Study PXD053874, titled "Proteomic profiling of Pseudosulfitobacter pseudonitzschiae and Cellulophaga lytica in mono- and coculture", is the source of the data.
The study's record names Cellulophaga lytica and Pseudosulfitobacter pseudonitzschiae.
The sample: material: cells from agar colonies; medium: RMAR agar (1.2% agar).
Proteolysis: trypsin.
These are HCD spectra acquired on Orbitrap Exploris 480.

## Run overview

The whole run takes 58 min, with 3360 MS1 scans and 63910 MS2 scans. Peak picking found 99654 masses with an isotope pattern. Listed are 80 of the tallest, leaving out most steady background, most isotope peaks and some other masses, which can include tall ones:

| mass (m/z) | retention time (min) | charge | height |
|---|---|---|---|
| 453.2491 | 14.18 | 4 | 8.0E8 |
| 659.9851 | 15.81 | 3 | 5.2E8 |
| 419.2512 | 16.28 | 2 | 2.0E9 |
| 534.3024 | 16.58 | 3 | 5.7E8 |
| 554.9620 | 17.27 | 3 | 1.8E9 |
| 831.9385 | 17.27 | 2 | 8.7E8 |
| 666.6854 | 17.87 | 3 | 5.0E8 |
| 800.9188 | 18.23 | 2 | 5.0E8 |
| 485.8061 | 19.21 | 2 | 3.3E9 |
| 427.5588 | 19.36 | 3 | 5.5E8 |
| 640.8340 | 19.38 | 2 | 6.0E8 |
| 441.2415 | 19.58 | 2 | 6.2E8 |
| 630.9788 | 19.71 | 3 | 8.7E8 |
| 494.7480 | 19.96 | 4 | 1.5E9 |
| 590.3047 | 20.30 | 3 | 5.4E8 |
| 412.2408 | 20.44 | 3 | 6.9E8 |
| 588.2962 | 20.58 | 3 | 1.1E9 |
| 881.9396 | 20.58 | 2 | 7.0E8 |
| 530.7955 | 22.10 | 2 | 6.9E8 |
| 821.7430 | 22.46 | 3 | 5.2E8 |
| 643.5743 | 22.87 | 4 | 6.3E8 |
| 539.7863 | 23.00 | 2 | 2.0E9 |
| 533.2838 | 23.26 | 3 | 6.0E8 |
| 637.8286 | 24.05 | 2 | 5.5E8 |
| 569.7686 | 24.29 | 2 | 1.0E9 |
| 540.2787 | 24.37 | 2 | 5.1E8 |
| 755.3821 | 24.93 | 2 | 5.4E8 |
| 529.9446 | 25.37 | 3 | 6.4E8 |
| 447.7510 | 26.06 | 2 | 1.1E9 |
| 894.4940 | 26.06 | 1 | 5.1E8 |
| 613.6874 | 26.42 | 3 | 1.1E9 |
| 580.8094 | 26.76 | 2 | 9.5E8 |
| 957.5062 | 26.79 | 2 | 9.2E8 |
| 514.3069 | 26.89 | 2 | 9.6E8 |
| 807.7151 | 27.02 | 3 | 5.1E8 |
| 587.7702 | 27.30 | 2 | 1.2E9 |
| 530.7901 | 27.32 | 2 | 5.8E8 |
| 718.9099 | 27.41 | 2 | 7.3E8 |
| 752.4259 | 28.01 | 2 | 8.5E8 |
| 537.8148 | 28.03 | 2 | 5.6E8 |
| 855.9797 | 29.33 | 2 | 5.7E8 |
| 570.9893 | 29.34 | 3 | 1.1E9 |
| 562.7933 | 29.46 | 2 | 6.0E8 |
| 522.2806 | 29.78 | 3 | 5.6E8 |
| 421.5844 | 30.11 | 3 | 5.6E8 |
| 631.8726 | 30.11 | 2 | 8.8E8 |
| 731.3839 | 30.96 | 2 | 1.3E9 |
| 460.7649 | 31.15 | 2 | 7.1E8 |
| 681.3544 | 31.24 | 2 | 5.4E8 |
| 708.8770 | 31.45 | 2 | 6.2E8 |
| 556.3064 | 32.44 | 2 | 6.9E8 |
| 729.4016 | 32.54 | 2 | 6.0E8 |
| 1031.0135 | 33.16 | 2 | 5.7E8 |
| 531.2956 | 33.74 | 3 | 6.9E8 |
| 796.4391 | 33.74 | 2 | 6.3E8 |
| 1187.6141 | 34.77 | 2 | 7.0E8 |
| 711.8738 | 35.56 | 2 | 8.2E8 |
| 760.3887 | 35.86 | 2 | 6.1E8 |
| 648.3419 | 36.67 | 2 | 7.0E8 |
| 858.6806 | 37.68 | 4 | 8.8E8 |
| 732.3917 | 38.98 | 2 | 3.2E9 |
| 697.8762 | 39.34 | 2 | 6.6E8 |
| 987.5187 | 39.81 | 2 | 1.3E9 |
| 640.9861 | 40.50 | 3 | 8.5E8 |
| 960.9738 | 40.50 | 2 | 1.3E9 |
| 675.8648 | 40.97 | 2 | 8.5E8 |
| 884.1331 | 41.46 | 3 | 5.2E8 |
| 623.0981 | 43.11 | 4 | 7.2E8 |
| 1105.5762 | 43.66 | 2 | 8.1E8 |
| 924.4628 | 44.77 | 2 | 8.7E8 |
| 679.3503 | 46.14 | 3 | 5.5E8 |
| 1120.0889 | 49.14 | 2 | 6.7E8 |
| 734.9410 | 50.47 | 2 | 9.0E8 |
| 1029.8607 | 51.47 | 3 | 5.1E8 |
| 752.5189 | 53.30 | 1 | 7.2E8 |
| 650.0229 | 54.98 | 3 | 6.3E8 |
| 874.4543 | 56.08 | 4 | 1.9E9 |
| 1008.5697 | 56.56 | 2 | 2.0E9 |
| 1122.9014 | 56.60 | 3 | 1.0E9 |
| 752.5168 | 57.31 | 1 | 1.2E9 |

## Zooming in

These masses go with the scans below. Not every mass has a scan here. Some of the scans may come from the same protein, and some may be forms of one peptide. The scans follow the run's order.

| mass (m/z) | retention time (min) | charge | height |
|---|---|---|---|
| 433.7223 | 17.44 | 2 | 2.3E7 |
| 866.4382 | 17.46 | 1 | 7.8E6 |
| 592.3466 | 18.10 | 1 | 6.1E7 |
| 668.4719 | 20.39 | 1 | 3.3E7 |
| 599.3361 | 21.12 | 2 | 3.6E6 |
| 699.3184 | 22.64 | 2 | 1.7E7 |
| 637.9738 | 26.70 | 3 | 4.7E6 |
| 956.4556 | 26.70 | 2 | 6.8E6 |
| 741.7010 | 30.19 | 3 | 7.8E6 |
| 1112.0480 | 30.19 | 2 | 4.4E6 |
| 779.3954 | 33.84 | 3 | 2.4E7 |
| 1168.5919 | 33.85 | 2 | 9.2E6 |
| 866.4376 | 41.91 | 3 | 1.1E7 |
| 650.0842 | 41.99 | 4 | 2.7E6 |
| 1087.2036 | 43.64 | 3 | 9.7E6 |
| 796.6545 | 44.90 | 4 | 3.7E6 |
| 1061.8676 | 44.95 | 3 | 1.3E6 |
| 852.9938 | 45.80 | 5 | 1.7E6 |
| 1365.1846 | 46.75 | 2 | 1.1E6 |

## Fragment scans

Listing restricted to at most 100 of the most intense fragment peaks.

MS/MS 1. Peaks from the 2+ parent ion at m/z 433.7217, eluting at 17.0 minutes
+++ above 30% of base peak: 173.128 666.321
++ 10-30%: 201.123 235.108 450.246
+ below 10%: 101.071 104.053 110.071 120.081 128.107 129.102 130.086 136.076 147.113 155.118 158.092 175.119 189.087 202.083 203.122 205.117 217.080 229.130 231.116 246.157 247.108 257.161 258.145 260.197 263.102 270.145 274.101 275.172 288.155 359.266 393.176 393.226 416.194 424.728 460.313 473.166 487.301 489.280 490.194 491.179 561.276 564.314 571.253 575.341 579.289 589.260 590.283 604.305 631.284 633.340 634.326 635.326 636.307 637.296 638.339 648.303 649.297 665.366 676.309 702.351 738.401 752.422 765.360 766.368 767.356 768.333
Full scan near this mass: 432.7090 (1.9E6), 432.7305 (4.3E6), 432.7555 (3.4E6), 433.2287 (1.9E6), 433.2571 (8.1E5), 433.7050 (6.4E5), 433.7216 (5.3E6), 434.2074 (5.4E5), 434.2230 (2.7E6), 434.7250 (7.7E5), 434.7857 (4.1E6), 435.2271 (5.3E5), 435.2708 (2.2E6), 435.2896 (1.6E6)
Peaks accounted for: 120.081 is immonium F, 158.092 is y1-NH3, 173.128 is a2, 175.119 is y1, 189.087 is SE-CO internal, 201.123 is b2, 217.080 is SE internal, 229.130 is y2-NH3, 246.157 is y2, 270.145 is b3-H2O, 274.101 is SEG internal, 288.155 is b3, 393.226 is y3, 450.246 is y4, 561.276 is y5-H2O, 579.289 is y5, 649.297 is y6-NH3, 666.321 is y6
Top candidate: SISEGFAR (confidence 0.99)
From: Threonine--tRNA ligase (thrS, F0RHF8)

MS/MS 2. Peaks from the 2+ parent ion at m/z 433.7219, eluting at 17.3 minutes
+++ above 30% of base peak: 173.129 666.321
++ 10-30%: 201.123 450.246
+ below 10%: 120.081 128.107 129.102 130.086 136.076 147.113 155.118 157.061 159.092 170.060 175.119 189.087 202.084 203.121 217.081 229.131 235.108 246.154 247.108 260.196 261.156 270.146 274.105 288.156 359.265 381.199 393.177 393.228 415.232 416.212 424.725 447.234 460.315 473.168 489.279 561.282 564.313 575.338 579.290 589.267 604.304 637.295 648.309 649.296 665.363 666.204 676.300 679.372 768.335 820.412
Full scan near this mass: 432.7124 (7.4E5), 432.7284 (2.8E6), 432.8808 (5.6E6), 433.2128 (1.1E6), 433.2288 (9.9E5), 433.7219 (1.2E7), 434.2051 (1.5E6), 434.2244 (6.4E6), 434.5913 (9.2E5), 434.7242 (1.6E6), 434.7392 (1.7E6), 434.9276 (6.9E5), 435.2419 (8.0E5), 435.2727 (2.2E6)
The same precursor as scan 1 and at about the same time. The peaks in common include scan 1's b2, b3, y1, y2, y3, y4, y5 and y6.
Peaks accounted for: 120.081 is immonium F, 173.129 is a2, 175.119 is y1, 189.087 is SE-CO internal, 201.123 is b2, 217.081 is SE internal, 229.131 is y2-NH3, 246.154 is y2, 270.146 is b3-H2O, 274.105 is SEG internal, 288.156 is b3, 381.199 is y7-H2O^2, 393.228 is y3, 450.246 is y4, 561.282 is y5-H2O, 579.290 is y5, 648.309 is y6-H2O, 649.296 is y6-NH3, 666.321 is y6
Top candidate: SISEGFAR (confidence 0.99)
From: Threonine--tRNA ligase (thrS, F0RHF8)

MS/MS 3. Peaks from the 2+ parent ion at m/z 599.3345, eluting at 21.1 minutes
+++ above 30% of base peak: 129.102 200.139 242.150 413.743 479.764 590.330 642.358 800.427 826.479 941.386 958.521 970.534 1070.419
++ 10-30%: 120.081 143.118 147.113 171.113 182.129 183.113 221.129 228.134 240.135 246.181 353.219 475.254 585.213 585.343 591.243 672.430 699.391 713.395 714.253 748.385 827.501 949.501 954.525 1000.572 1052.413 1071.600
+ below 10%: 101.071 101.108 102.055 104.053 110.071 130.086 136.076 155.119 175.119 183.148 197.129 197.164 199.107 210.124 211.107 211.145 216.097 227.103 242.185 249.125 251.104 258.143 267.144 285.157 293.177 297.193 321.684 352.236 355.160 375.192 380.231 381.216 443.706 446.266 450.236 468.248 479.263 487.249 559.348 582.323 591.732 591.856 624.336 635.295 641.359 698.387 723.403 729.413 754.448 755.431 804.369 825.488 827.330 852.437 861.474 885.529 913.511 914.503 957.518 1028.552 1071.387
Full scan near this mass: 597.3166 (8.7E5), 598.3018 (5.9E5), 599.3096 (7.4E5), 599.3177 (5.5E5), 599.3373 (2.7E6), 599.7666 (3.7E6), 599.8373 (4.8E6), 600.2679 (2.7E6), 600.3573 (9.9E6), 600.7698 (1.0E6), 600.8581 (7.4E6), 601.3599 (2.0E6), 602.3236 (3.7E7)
Peaks accounted for: 101.071 is a1, 102.055 is immonium E, 175.119 is y1, 200.139 is a2, 210.124 is b2-H2O, 211.107 is b2-NH3, 228.134 is b2, 240.135 is APA internal, 242.150 is AVA internal, 258.143 is GLS internal, 267.144 is b3-H2O, 285.157 is b3, 321.684 is y6^2, 380.231 is b4-H2O, 381.216 is b4-NH3, 468.248 is b5-NH3, 590.330 is precursor-H2O^2, 642.358 is y6, 713.395 is y7, 800.427 is y8, 913.511 is y9, 970.534 is y10
Top candidate: QVGLSAPAVAER (confidence 0.99)
From: Transcriptional regulator, AsnC family (Celly_0351, F0RHS7)

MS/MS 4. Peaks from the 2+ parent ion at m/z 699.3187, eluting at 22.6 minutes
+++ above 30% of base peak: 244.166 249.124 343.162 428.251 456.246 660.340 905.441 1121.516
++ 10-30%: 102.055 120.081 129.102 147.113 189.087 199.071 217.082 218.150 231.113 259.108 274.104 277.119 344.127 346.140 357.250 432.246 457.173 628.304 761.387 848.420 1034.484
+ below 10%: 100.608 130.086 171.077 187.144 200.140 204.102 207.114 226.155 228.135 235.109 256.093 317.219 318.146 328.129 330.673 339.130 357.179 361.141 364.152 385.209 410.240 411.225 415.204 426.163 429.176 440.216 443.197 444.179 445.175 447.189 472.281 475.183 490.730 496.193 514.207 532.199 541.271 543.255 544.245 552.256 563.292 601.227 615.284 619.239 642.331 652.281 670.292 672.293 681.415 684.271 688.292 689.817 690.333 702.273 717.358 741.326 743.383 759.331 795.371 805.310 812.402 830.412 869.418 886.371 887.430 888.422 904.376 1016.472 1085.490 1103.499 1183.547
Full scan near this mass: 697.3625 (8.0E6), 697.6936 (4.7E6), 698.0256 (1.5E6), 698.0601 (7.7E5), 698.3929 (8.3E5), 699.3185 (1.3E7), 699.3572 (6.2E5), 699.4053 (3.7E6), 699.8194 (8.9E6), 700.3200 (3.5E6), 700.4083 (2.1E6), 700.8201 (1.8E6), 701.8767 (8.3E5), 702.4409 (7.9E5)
Peaks accounted for: 102.055 is a1, 120.081 is immonium F, 129.102 is y1-H2O, 130.086 is y1-NH3, 147.113 is y1, 171.077 is ST-H2O internal, 189.087 is ST internal, 199.071 is SE-H2O internal, 200.140 is y2-H2O, 207.114 is FS-CO internal, 217.082 is SE internal, 218.150 is y2, 235.109 is FS internal, 249.124 is a2, 256.093 is SEG-H2O internal, 259.108 is b2-H2O, 274.104 is SEG internal, 277.119 is b2, 317.219 is y3, 330.673 is y6^2, 343.162 is GSTP internal, 344.127 is PMD internal, 346.140 is b3-H2O, 364.152 is b3, 432.246 is y4, 443.197 is PMDV internal, 445.175 is TPMD internal, 475.183 is b4-H2O, 532.199 is b5-H2O, 552.256 is y11-H2O^2, 563.292 is y5, 619.239 is b6-H2O, 642.331 is y6-H2O, 660.340 is y6, 743.383 is y7-H2O, 761.387 is y7, 830.412 is y8-H2O, 848.420 is y8, 887.430 is y9-H2O, 888.422 is y9-NH3, 905.441 is y9, 1016.472 is y10-H2O, 1034.484 is y10, 1103.499 is y11-H2O, 1121.516 is y11
Top candidate: EFSEGSTPMDVAK (confidence 0.99)
From: Threonine--tRNA ligase (thrS, F0RHF8)

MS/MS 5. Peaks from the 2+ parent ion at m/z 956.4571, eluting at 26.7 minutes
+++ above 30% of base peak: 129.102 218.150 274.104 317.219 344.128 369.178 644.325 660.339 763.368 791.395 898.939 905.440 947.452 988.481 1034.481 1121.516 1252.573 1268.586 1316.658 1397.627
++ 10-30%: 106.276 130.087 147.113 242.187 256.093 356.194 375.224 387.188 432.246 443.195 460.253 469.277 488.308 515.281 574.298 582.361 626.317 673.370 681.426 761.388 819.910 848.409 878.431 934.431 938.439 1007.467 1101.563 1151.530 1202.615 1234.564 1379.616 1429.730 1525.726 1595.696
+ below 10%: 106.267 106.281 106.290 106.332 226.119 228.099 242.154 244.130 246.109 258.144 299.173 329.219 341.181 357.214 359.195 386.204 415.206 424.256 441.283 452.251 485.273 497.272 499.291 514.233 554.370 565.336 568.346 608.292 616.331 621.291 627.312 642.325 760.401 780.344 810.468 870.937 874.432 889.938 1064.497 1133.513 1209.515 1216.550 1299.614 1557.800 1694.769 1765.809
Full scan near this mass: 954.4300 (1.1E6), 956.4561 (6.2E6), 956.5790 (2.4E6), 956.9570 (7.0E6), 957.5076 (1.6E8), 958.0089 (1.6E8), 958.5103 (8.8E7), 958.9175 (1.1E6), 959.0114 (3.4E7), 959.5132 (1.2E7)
Compared with scan 4, the neutral mass is about 514.28 Da heavier. Recurring here: scan 4's y2, y3, y4, y6, y7, y9, y10 and y11. Moved by the same mass: scan 4's b2 to 791.395 (b7 here), b3 to 878.431 (b8 here).
Peaks accounted for: 129.102 is y1-H2O, 130.087 is y1-NH3, 147.113 is y1, 218.150 is y2, 242.187 is LK internal, 246.109 is a3, 256.093 is b3-H2O, 258.144 is KE internal, 274.104 is b3, 317.219 is y3, 344.128 is PMD internal, 359.195 is a4, 369.178 is b4-H2O, 387.188 is b4, 432.246 is y4, 443.195 is PMDV internal, 497.272 is b5-H2O, 514.233 is PMDVA internal, 515.281 is b5, 616.331 is a6, 626.317 is b6-H2O, 642.325 is y6-H2O, 644.325 is b6, 660.339 is y6, 761.388 is y7, 763.368 is y14^2, 791.395 is b7, 819.910 is y15^2, 878.431 is b8, 889.938 is y17-H2O^2, 898.939 is y17^2, 905.440 is y9, 947.452 is precursor-H2O^2, 1007.467 is b9, 1034.481 is y10, 1064.497 is b10, 1121.516 is y11, 1133.513 is b11-H2O, 1151.530 is b11, 1234.564 is b12-H2O, 1252.573 is b12, 1268.586 is y12, 1379.616 is y13-H2O, 1397.627 is y13, 1525.726 is y14, 1595.696 is b15, 1694.769 is b16, 1765.809 is b17
Top candidate: DGTLKEFSEGSTPMDVAK (confidence 0.99)
From: Threonine--tRNA ligase (thrS, F0RHF8)

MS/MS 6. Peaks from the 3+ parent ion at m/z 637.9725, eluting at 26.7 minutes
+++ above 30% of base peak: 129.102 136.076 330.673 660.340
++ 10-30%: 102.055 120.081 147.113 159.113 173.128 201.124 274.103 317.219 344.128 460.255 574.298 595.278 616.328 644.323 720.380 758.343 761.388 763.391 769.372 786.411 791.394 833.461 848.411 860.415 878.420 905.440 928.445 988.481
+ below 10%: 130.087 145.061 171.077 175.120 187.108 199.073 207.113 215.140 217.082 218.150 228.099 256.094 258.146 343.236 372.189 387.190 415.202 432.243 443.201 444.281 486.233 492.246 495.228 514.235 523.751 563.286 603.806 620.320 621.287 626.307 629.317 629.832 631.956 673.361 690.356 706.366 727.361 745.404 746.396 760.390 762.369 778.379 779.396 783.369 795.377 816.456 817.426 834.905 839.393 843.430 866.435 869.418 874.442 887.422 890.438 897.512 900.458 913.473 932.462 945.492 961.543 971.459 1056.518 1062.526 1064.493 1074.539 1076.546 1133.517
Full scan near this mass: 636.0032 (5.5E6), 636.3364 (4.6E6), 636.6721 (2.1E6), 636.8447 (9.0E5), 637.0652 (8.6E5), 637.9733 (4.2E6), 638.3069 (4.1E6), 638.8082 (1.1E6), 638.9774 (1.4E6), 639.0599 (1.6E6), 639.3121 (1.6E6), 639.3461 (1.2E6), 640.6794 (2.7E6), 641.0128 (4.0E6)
The same neutral mass as scan 5, in a different charge state and at about the same time. Recurring here: scan 5's b10, y1, y2, y3, y4, y6, y7 and y9.
Peaks accounted for: 102.055 is immonium E, 120.081 is immonium F, 129.102 is y1-H2O, 130.087 is y1-NH3, 145.061 is a2, 147.113 is y1, 159.113 is y3^2, 199.073 is SE-H2O internal, 201.124 is y2-NH3, 215.140 is TL internal, 217.082 is SE internal, 218.150 is y2, 256.094 is b3-H2O, 258.146 is b5^2, 274.103 is b3, 317.219 is y3, 330.673 is y6^2, 343.236 is TLK internal, 344.128 is PMD internal, 372.189 is y7-H2O^2, 387.190 is b4, 432.243 is y4, 492.246 is KEFS internal, 495.228 is b9-H2O^2, 514.235 is PMDVA internal, 563.286 is y5, 616.328 is a6, 644.323 is b6, 660.340 is y6, 761.388 is y7, 791.394 is b7, 848.411 is y8, 860.415 is b8-H2O, 878.420 is b8, 887.422 is y9-H2O, 905.440 is y9, 1064.493 is b10, 1133.517 is b11-H2O
Top candidate: DGTLKEFSEGSTPMDVAK (confidence 0.99)
From: Threonine--tRNA ligase (thrS, F0RHF8)

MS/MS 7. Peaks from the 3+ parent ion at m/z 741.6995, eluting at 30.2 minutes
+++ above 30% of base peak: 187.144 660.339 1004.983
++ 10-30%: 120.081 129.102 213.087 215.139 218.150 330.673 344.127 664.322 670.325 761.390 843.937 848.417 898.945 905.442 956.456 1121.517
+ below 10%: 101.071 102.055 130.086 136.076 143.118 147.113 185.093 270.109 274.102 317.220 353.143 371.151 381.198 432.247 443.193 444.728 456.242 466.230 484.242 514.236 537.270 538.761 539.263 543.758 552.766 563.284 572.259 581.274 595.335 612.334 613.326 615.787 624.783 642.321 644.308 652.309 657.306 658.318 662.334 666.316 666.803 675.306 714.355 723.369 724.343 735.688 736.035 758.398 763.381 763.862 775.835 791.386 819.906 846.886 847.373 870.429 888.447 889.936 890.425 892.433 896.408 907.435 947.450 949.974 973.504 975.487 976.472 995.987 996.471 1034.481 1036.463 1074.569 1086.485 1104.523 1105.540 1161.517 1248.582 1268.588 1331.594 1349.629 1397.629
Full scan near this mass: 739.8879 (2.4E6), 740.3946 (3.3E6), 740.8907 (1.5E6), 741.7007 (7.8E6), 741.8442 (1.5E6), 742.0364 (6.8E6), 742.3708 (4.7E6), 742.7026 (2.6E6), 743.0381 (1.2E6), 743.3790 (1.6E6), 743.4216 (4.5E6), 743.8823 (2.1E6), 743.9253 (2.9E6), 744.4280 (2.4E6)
Compared with scan 5, the neutral mass is about 311.18 Da heavier. Recurring here: scan 5's y7, y9, y10, y11, y12, y13, y15^2 and y17^2.
Peaks accounted for: 102.055 is immonium E, 120.081 is immonium F, 129.102 is y1-H2O, 130.086 is y1-NH3, 147.113 is y1, 185.093 is PD-CO internal, 187.144 is a2, 213.087 is PD internal, 215.139 is b2, 218.150 is y2, 270.109 is PDG internal, 274.102 is DGT internal, 317.220 is y3, 330.673 is y6^2, 344.127 is PMD internal, 381.198 is y7^2, 432.247 is y4, 443.193 is PMDV internal, 466.230 is b5-H2O, 484.242 is b5, 514.236 is PMDVA internal, 563.284 is y5, 612.334 is PDGTLK internal, 660.339 is y6, 670.325 is y19^3, 761.390 is y7, 819.906 is y15^2, 848.417 is y8, 870.429 is y16^2, 889.936 is y17-H2O^2, 890.425 is y17-NH3^2, 898.945 is y17^2, 905.442 is y9, 947.450 is y18-H2O^2, 956.456 is y18^2, 996.471 is y19-NH3^2, 1004.983 is y19^2, 1034.481 is y10, 1121.517 is y11, 1268.588 is y12, 1397.629 is y13
Top candidate: TLPDGTLKEFSEGSTPMDVAK (confidence 0.99)
From: Threonine--tRNA ligase (thrS, F0RHF8)

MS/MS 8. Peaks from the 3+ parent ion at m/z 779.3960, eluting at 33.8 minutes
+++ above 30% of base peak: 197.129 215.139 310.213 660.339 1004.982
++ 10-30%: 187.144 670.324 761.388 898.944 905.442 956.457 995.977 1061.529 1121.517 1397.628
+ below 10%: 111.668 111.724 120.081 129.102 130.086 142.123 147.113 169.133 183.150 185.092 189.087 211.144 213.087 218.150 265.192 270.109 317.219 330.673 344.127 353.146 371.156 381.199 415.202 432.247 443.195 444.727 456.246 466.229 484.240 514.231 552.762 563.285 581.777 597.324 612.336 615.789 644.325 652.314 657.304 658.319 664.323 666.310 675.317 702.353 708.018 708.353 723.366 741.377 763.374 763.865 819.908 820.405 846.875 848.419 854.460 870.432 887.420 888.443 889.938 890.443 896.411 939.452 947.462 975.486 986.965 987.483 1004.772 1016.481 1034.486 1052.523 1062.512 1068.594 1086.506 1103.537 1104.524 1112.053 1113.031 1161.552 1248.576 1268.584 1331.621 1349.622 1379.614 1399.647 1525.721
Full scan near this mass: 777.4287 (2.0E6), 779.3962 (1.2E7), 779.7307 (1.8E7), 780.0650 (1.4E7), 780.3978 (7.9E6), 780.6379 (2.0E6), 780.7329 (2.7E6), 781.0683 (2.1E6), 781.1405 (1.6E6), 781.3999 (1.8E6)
Compared with scan 7, this peptide measures about 113.09 Da heavier. Shared peaks include that scan's y12, y13, y15^2, y16^2, y17^2, y18^2, y19^2 and y19^3. Moved by the same mass: that scan's b5 to 597.324 (b6 here).
Peaks accounted for: 120.081 is immonium F, 129.102 is y1-H2O, 130.086 is y1-NH3, 147.113 is y1, 183.150 is LP-CO internal, 185.092 is PD-CO internal, 187.144 is a2, 189.087 is ST internal, 197.129 is b2-H2O, 211.144 is LP internal, 213.087 is PD internal, 215.139 is b2, 218.150 is y2, 270.109 is PDG internal, 310.213 is b3-H2O, 317.219 is y3, 330.673 is y6^2, 344.127 is PMD internal, 371.156 is PDGT internal, 381.199 is y7^2, 432.247 is y4, 443.195 is PMDV internal, 484.240 is PDGTL internal, 514.231 is PMDVA internal, 563.285 is y5, 597.324 is b6, 612.336 is PDGTLK internal, 660.339 is y6, 670.324 is y19^3, 708.018 is y20^3, 708.353 is y20^3+i, 761.388 is y7, 819.908 is y15^2, 820.405 is y15^2+i, 848.419 is y8, 870.432 is y16^2, 889.938 is y17-H2O^2, 890.443 is y17-H2O^2+i, 898.944 is y17^2, 905.442 is y9, 956.457 is y18^2, 995.977 is y19-H2O^2, 1004.982 is y19^2, 1016.481 is y10-H2O, 1034.486 is y10, 1052.523 is y20-H2O^2, 1061.529 is y20^2, 1068.594 is b10, 1103.537 is y21-NH3^2, 1112.053 is y21^2, 1121.517 is y11, 1268.584 is y12, 1379.614 is y13-H2O, 1397.628 is y13, 1525.721 is y14
Top candidate: ITLPDGTLKEFSEGSTPMDVAK (confidence 0.99)
From: Threonine--tRNA ligase (thrS, F0RHF8)

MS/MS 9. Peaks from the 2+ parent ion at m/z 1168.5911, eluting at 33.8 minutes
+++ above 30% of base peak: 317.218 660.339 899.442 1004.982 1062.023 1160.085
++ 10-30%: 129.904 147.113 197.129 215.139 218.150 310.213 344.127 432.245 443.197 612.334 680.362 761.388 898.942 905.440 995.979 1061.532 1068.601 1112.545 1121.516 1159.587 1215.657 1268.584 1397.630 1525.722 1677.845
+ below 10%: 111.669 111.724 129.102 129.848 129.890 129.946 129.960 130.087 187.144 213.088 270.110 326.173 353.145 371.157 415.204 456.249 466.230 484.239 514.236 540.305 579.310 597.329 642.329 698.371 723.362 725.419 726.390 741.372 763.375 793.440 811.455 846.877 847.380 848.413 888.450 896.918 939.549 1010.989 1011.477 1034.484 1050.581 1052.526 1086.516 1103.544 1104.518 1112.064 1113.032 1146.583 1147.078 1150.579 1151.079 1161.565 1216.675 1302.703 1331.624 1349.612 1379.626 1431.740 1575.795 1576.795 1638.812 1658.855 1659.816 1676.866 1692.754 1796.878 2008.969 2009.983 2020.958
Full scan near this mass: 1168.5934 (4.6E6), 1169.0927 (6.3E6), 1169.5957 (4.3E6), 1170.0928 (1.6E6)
Same neutral mass as scan 8, at another charge and at about the same time. Shared peaks include that scan's y10, y11, y12, y13, y14, y17^2, y19^2 and y20^2.
Peaks accounted for: 129.102 is y1-H2O, 130.087 is y1-NH3, 147.113 is y1, 187.144 is a2, 197.129 is b2-H2O, 213.088 is PD internal, 215.139 is b2, 218.150 is y2, 270.110 is PDG internal, 310.213 is b3-H2O, 317.218 is y3, 326.173 is LPD internal, 344.127 is PMD internal, 371.157 is PDGT internal, 432.245 is y4, 443.197 is PMDV internal, 484.239 is PDGTL internal, 514.236 is PMDVA internal, 540.305 is b5, 579.310 is b6-H2O, 597.329 is b6, 612.334 is PDGTLK internal, 642.329 is y6-H2O, 660.339 is y6, 680.362 is b7-H2O, 698.371 is b7, 761.388 is y7, 763.375 is y14^2, 793.440 is b8-H2O, 811.455 is b8, 848.413 is y8, 898.942 is y17^2, 899.442 is y17^2+i, 905.440 is y9, 939.549 is b9, 995.979 is y19-H2O^2, 1004.982 is y19^2, 1034.484 is y10, 1050.581 is b10-H2O, 1052.526 is y20-H2O^2, 1061.532 is y20^2, 1068.601 is b10, 1103.544 is y21-NH3^2, 1121.516 is y11, 1159.587 is precursor-H2O^2, 1160.085 is precursor-NH3^2, 1215.657 is b11, 1268.584 is y12, 1302.703 is b12, 1379.626 is y13-H2O, 1397.630 is y13, 1431.740 is b13, 1525.722 is y14, 1575.795 is b15, 1576.795 is b15+i, 1638.812 is y15, 1659.816 is b16-NH3, 1796.878 is y17, 2008.969 is y19, 2009.983 is y19+i
Top candidate: ITLPDGTLKEFSEGSTPMDVAK (confidence 0.99)
From: Threonine--tRNA ligase (thrS, F0RHF8)

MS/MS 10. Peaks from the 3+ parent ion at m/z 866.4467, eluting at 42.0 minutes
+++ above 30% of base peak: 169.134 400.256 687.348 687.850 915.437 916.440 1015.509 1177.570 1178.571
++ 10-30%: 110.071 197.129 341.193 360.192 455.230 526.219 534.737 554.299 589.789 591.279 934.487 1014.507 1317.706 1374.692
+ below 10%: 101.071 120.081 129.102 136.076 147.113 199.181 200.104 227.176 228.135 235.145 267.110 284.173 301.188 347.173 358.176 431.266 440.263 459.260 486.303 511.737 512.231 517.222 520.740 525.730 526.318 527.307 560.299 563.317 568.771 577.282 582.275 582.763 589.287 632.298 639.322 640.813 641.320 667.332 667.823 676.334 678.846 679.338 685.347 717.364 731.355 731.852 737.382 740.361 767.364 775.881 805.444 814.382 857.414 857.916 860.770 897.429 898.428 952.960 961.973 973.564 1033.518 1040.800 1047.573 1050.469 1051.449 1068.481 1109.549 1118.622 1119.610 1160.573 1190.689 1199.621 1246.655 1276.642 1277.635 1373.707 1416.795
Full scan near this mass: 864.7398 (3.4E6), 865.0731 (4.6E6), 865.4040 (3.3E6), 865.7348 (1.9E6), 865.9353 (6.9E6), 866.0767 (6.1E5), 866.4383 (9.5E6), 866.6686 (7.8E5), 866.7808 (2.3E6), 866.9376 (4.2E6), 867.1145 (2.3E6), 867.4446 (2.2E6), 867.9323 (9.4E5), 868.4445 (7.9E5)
Peaks accounted for: 101.071 is a1, 110.071 is immonium H, 120.081 is immonium F, 129.102 is y1-H2O, 136.076 is immonium Y, 147.113 is y1, 200.104 is b2, 347.173 is b3, 400.256 is y4, 525.730 is b9-H2O^2, 526.219 is b9-NH3^2, 534.737 is b9^2, 563.317 is y5, 582.275 is b10-H2O^2, 582.763 is b10-NH3^2, 591.279 is b10^2, 632.298 is b11-NH3^2, 640.813 is b11^2, 641.320 is b11^2+i, 667.332 is b12-H2O^2, 667.823 is b12-NH3^2, 676.334 is b12^2, 731.355 is b13-H2O^2, 731.852 is b13-NH3^2, 740.361 is b13^2, 767.364 is b14-NH3^2, 775.881 is b14^2, 805.444 is y7, 860.770 is precursor-NH3^3, 934.487 is y8, 952.960 is b17-NH3^2, 1047.573 is y9, 1050.469 is b9-H2O, 1051.449 is b9-NH3, 1068.481 is b9, 1118.622 is y10, 1199.621 is y21^2, 1246.655 is y11, 1317.706 is y12, 1416.795 is y13
Top candidate: QAFWHSSSHIVAQAIEELYPGVK (confidence 0.99)
From: Threonine--tRNA ligase (thrS, F0RHF8)

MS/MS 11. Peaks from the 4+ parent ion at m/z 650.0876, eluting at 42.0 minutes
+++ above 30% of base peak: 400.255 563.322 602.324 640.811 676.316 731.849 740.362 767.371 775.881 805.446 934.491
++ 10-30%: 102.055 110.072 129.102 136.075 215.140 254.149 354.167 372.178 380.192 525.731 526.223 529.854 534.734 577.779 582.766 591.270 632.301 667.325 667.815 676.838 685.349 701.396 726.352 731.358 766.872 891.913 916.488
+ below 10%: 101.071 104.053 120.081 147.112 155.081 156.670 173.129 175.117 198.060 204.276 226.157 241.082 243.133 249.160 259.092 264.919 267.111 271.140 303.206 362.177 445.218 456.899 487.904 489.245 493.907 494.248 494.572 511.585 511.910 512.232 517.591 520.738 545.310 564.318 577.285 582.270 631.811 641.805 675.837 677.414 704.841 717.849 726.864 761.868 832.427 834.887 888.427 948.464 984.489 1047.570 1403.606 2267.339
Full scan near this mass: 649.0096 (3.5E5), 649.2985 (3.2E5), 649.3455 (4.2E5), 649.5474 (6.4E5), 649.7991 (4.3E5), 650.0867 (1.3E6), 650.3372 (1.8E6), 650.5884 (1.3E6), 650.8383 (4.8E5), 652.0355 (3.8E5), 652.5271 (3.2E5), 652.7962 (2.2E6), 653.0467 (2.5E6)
The same neutral mass as scan 10, in a different charge state and at about the same time. The peaks in common include scan 10's b13^2, b14^2, y1, y4, y5, y7, y8 and y9.
Peaks accounted for: 101.071 is a1, 102.055 is immonium E, 110.072 is immonium H, 120.081 is immonium F, 129.102 is y1-H2O, 136.075 is immonium Y, 147.112 is y1, 155.081 is PG internal, 215.140 is IE-CO internal, 241.082 is EE-H2O internal, 243.133 is IE internal, 254.149 is PGV internal, 259.092 is EE internal, 271.140 is AQA internal, 303.206 is y3, 354.167 is IEE-H2O internal, 372.178 is IEE internal, 400.255 is y4, 493.907 is b13^3, 517.591 is b14^3, 525.731 is b9-H2O^2, 526.223 is b9-NH3^2, 534.734 is b9^2, 563.322 is y5, 582.270 is b10-H2O^2, 582.766 is b10-NH3^2, 591.270 is b10^2, 631.811 is b11-H2O^2, 632.301 is b11-NH3^2, 640.811 is b11^2, 667.325 is b12-H2O^2, 667.815 is b12-NH3^2, 731.358 is b13-H2O^2, 731.849 is b13-NH3^2, 740.362 is b13^2, 766.872 is b14-H2O^2, 767.371 is b14-NH3^2, 775.881 is b14^2, 805.446 is y7, 832.427 is b15^2, 888.427 is b16-NH3^2, 916.488 is y8-H2O, 934.491 is y8, 1047.570 is y9
Top candidate: QAFWHSSSHIVAQAIEELYPGVK (confidence 0.99)
From: Threonine--tRNA ligase (thrS, F0RHF8)

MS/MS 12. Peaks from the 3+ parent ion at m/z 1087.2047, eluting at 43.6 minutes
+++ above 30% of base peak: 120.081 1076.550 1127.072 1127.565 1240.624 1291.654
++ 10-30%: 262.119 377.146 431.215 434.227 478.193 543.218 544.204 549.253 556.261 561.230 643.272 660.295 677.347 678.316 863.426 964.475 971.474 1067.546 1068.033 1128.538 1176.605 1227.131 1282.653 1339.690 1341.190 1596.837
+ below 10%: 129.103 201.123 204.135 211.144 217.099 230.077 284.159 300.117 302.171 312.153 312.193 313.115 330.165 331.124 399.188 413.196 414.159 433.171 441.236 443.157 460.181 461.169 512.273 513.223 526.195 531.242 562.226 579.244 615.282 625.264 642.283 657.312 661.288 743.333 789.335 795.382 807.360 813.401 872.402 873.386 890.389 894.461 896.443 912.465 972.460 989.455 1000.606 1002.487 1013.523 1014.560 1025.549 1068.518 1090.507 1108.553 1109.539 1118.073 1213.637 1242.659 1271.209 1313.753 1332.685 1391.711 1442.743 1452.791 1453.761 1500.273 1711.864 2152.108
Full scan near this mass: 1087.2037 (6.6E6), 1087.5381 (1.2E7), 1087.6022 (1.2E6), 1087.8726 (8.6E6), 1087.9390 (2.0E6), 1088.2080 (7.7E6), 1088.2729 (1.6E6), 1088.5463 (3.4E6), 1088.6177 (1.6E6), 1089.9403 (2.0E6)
Peaks accounted for: 120.081 is immonium F, 129.103 is y1-H2O, 201.123 is TV internal, 204.135 is y2, 211.144 is PL internal, 230.077 is ND internal, 262.119 is b2, 284.159 is TTV-H2O internal, 302.171 is TTV internal, 312.193 is TPL internal, 313.115 is NDT-H2O internal, 330.165 is TVE internal, 331.124 is NDT internal, 377.146 is b3, 431.215 is TTVE internal, 434.227 is y4, 441.236 is PLTE internal, 460.181 is b4-H2O, 461.169 is b4-NH3, 478.193 is b4, 531.242 is y5-H2O, 549.253 is y5, 556.261 is PLTED internal, 561.230 is b5-H2O, 579.244 is b5, 660.295 is b6-H2O, 661.288 is b6-NH3, 677.347 is y6, 678.316 is b6, 789.335 is b7-H2O, 807.360 is b7, 863.426 is y7, 890.389 is b8-H2O, 964.475 is y8, 971.474 is y17^2, 989.455 is b9-H2O, 1067.546 is y19-H2O^2, 1068.033 is y19-NH3^2, 1076.550 is y19^2, 1090.507 is b10-H2O, 1109.539 is y9-H2O, 1118.073 is y20-H2O^2, 1127.072 is y20^2, 1127.565 is y20^2+i, 1176.605 is y21^2, 1227.131 is y22^2, 1240.624 is y10, 1282.653 is y23-H2O^2, 1291.654 is y23^2, 1332.685 is y24-NH3^2, 1339.690 is y11, 1341.190 is y24^2, 1391.711 is y25^2, 1452.791 is y12, 1596.837 is y14, 1711.864 is y15, 2152.108 is y19
Top candidate: FNDTTVETVTPLTEDGSLVLYTWKDTEGK (confidence 0.99)
From: Threonine--tRNA ligase (thrS, F0RHF8)

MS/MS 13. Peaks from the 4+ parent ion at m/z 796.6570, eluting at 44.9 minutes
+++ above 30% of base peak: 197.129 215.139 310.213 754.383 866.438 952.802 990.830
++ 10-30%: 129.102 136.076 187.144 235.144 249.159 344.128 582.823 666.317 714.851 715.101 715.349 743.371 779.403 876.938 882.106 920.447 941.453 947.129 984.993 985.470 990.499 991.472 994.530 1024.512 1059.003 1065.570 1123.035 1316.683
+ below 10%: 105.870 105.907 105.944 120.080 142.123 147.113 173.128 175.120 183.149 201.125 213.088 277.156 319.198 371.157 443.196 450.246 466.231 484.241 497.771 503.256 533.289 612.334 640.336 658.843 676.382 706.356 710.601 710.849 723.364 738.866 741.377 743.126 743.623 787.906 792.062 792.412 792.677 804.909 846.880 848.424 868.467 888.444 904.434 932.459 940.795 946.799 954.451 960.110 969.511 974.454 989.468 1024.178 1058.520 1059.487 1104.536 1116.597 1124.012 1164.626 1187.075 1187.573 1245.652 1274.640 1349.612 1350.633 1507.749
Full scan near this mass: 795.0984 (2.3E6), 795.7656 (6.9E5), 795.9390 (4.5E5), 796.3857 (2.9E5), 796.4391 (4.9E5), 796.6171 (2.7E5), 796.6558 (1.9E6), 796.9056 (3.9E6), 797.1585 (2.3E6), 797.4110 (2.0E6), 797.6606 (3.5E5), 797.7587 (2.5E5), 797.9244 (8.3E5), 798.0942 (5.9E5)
Against scan 9, the neutral mass is about 847.43 Da heavier. Recurring here: that scan's b2. Moved by the same mass, divided by the ion's charge: that scan's y1 to 994.530 (y9 here), y2 to 1065.570 (y10 here), y3 to 1164.626 (y11 here), y6 to 1507.749 (y14 here), y14^2 to 1187.075 (y22^2 here).
Peaks accounted for: 120.080 is immonium F, 173.128 is SI-CO internal, 175.120 is y1, 187.144 is a2, 197.129 is b2-H2O, 201.125 is SI internal, 213.088 is PD internal, 215.139 is b2, 310.213 is b3-H2O, 344.128 is PMD internal, 371.157 is PDGT internal, 443.196 is PMDV internal, 450.246 is y4, 484.241 is PDGTL internal, 497.771 is y9^2, 503.256 is y14^3, 533.289 is y10^2, 582.823 is y11^2, 612.334 is PDGTLK internal, 640.336 is y12^2, 666.317 is y6, 714.851 is y27^4, 715.101 is y27^4+i, 715.349 is y27^4+2i, 743.126 is y28^4, 743.371 is y28^4+i, 743.623 is y28^4+2i, 754.383 is y14^2, 779.403 is y7, 804.909 is y15^2, 848.424 is y16^2, 866.438 is y8, 876.938 is y17^2, 882.106 is y25^3, 920.447 is y26^3, 932.459 is y18-H2O^2, 941.453 is y18^2, 952.802 is y27^3, 990.499 is y28^3, 990.830 is y28^3+i, 994.530 is y9, 1024.178 is y29^3, 1024.512 is y29^3+i, 1058.520 is y20^2, 1065.570 is y10, 1123.035 is y21^2, 1164.626 is y11, 1187.075 is y22^2, 1187.573 is y22^2+i, 1507.749 is y14
Top candidate: ITLPDGTLKEFSEGSTPMDVAKSISEGFAR (confidence 0.99)
From: Threonine--tRNA ligase (thrS, F0RHF8)

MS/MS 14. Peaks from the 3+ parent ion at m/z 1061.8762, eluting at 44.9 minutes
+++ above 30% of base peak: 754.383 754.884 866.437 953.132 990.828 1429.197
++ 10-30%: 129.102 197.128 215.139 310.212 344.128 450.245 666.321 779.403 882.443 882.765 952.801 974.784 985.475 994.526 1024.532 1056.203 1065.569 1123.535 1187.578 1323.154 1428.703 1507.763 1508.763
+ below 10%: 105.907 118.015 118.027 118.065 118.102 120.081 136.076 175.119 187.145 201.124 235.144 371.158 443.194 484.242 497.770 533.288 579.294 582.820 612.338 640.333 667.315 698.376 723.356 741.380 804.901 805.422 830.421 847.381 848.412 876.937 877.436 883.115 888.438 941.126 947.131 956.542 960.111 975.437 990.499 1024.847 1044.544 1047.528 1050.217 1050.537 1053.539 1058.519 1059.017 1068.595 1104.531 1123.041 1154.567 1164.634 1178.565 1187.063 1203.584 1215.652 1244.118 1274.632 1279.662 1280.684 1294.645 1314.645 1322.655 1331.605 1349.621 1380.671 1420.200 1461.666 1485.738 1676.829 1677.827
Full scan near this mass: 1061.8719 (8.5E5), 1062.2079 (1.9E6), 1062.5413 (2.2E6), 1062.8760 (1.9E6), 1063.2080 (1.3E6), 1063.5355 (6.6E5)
The same neutral mass as scan 13, in a different charge state and at about the same time. The peaks in common include scan 13's y14^2, y15^2, y16^2, y17^2, y20^2, y21^2, y22^2 and y27^3.
Peaks accounted for: 120.081 is immonium F, 175.119 is y1, 187.145 is a2, 197.128 is b2-H2O, 215.139 is b2, 310.212 is b3-H2O, 344.128 is PMD internal, 371.158 is PDGT internal, 443.194 is PMDV internal, 450.245 is y4, 484.242 is PDGTL internal, 497.770 is y9^2, 533.288 is y10^2, 579.294 is y5, 582.820 is y11^2, 612.338 is PDGTLK internal, 640.333 is y12^2, 666.321 is y6, 698.376 is b7, 754.383 is y14^2, 754.884 is y14^2+i, 779.403 is y7, 804.901 is y15^2, 830.421 is b16-NH3^2, 848.412 is y16^2, 866.437 is y8, 876.937 is y17^2, 877.436 is y17^2+i, 952.801 is y27^3, 994.526 is y9, 1056.203 is precursor-NH3^3, 1058.519 is y20^2, 1059.017 is y20^2+i, 1065.569 is y10, 1068.595 is b10, 1123.041 is y21^2, 1123.535 is y21^2+i, 1164.634 is y11, 1178.565 is y22-NH3^2, 1187.063 is y22^2, 1215.652 is b11, 1279.662 is y12, 1294.645 is b25-NH3^2, 1322.655 is y25^2, 1323.154 is y25^2+i, 1420.200 is y27-NH3^2, 1428.703 is y27^2, 1507.763 is y14, 1508.763 is y14+i, 1676.829 is b16, 1677.827 is y16-H2O
Top candidate: ITLPDGTLKEFSEGSTPMDVAKSISEGFAR (confidence 0.90)
From: Threonine--tRNA ligase (thrS, F0RHF8)

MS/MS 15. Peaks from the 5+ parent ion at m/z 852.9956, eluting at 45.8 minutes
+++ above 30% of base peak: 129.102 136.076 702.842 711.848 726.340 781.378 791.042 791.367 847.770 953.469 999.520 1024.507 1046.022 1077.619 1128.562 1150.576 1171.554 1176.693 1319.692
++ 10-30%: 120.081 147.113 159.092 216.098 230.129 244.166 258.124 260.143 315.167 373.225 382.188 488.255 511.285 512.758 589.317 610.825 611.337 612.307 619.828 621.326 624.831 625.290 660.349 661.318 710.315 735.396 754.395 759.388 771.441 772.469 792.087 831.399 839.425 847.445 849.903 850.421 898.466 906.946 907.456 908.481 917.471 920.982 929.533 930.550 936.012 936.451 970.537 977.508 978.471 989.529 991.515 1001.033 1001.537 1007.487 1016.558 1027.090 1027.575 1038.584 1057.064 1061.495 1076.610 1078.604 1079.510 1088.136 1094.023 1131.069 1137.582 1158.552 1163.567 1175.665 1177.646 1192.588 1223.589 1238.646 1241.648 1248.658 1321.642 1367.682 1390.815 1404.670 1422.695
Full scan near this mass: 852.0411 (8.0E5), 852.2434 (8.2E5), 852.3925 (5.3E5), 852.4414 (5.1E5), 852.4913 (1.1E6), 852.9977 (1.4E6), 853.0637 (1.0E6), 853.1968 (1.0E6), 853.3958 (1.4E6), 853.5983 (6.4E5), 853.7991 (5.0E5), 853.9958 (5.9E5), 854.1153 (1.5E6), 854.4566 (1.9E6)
Peaks accounted for: nothing assigned
Top candidate: unidentified

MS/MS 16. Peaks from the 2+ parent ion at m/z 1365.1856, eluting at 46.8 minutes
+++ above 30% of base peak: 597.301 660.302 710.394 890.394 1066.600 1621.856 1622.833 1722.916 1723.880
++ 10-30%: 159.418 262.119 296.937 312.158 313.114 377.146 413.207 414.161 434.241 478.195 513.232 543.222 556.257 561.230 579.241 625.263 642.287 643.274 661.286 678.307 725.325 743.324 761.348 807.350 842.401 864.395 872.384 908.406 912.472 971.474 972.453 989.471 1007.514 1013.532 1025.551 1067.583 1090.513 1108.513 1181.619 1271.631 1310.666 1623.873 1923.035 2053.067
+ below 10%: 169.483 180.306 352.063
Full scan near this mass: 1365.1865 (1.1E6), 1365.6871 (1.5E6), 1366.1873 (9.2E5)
Relative to scan 12, this peptide measures about 530.24 Da lighter. The peaks in common include that scan's b2, b3, b4, b5, b6 and b7. Shifted by that mass: scan 12's y8 to 434.241 (y3 here), y10 to 710.394 (y5 here), y14 to 1066.600 (y9 here), y15 to 1181.619 (y10 here), y19 to 1621.856 (y14 here).
Peaks accounted for: 262.119 is b2, 377.146 is b3, 434.241 is y3, 478.195 is b4, 561.230 is b5-H2O, 579.241 is b5, 597.301 is y4, 660.302 is b6-H2O, 661.286 is b6-NH3, 678.307 is b6, 710.394 is y5, 807.350 is b7, 890.394 is b8-H2O, 908.406 is b8, 989.471 is b9-H2O, 1066.600 is y9, 1090.513 is b10-H2O, 1108.513 is b10, 1181.619 is y10, 1310.666 is y11, 1621.856 is y14, 1722.916 is y15, 1923.035 is y17
Top candidate: FNDTTVETVTPLTEDGSLVLYTWK (confidence 0.99)
From: Threonine--tRNA ligase (thrS, F0RHF8)

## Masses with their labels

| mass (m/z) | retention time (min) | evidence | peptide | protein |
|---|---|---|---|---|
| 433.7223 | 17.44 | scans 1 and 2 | SISEGFAR | thrS |
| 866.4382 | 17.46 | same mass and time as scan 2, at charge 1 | SISEGFAR | thrS |
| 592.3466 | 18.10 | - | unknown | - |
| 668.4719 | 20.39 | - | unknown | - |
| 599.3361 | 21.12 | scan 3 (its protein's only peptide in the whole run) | QVGLSAPAVAER | Transcriptional regulator, AsnC family (F0RHS7) (rests on one peptide) |
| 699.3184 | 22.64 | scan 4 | EFSEGSTPMDVAK | thrS |
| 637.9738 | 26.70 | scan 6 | DGTLKEFSEGSTPMDVAK | thrS |
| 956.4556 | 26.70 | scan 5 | DGTLKEFSEGSTPMDVAK | thrS |
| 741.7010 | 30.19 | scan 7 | TLPDGTLKEFSEGSTPMDVAK | thrS |
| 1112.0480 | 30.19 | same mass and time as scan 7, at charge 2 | TLPDGTLKEFSEGSTPMDVAK | thrS |
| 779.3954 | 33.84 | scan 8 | ITLPDGTLKEFSEGSTPMDVAK | thrS |
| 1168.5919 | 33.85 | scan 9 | ITLPDGTLKEFSEGSTPMDVAK | thrS |
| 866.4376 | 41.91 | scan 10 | QAFWHSSSHIVAQAIEELYPGVK | thrS |
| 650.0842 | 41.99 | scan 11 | QAFWHSSSHIVAQAIEELYPGVK | thrS |
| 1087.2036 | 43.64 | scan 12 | FNDTTVETVTPLTEDGSLVLYTWKDTEGK | thrS |
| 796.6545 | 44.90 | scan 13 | ITLPDGTLKEFSEGSTPMDVAKSISEGFAR | thrS |
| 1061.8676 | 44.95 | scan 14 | ITLPDGTLKEFSEGSTPMDVAKSISEGFAR | thrS |
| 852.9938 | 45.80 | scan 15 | unknown | - |
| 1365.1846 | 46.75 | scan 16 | FNDTTVETVTPLTEDGSLVLYTWK | thrS |

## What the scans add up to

- Scans 1, 2, 4, 5, 6, 7, 8, 9, 10, 11, 12, 13, 14 and 16: 9 peptides of Threonine--tRNA ligase (thrS, F0RHF8). These scans cover residues 4-33 and 40-91 of its 647 residues.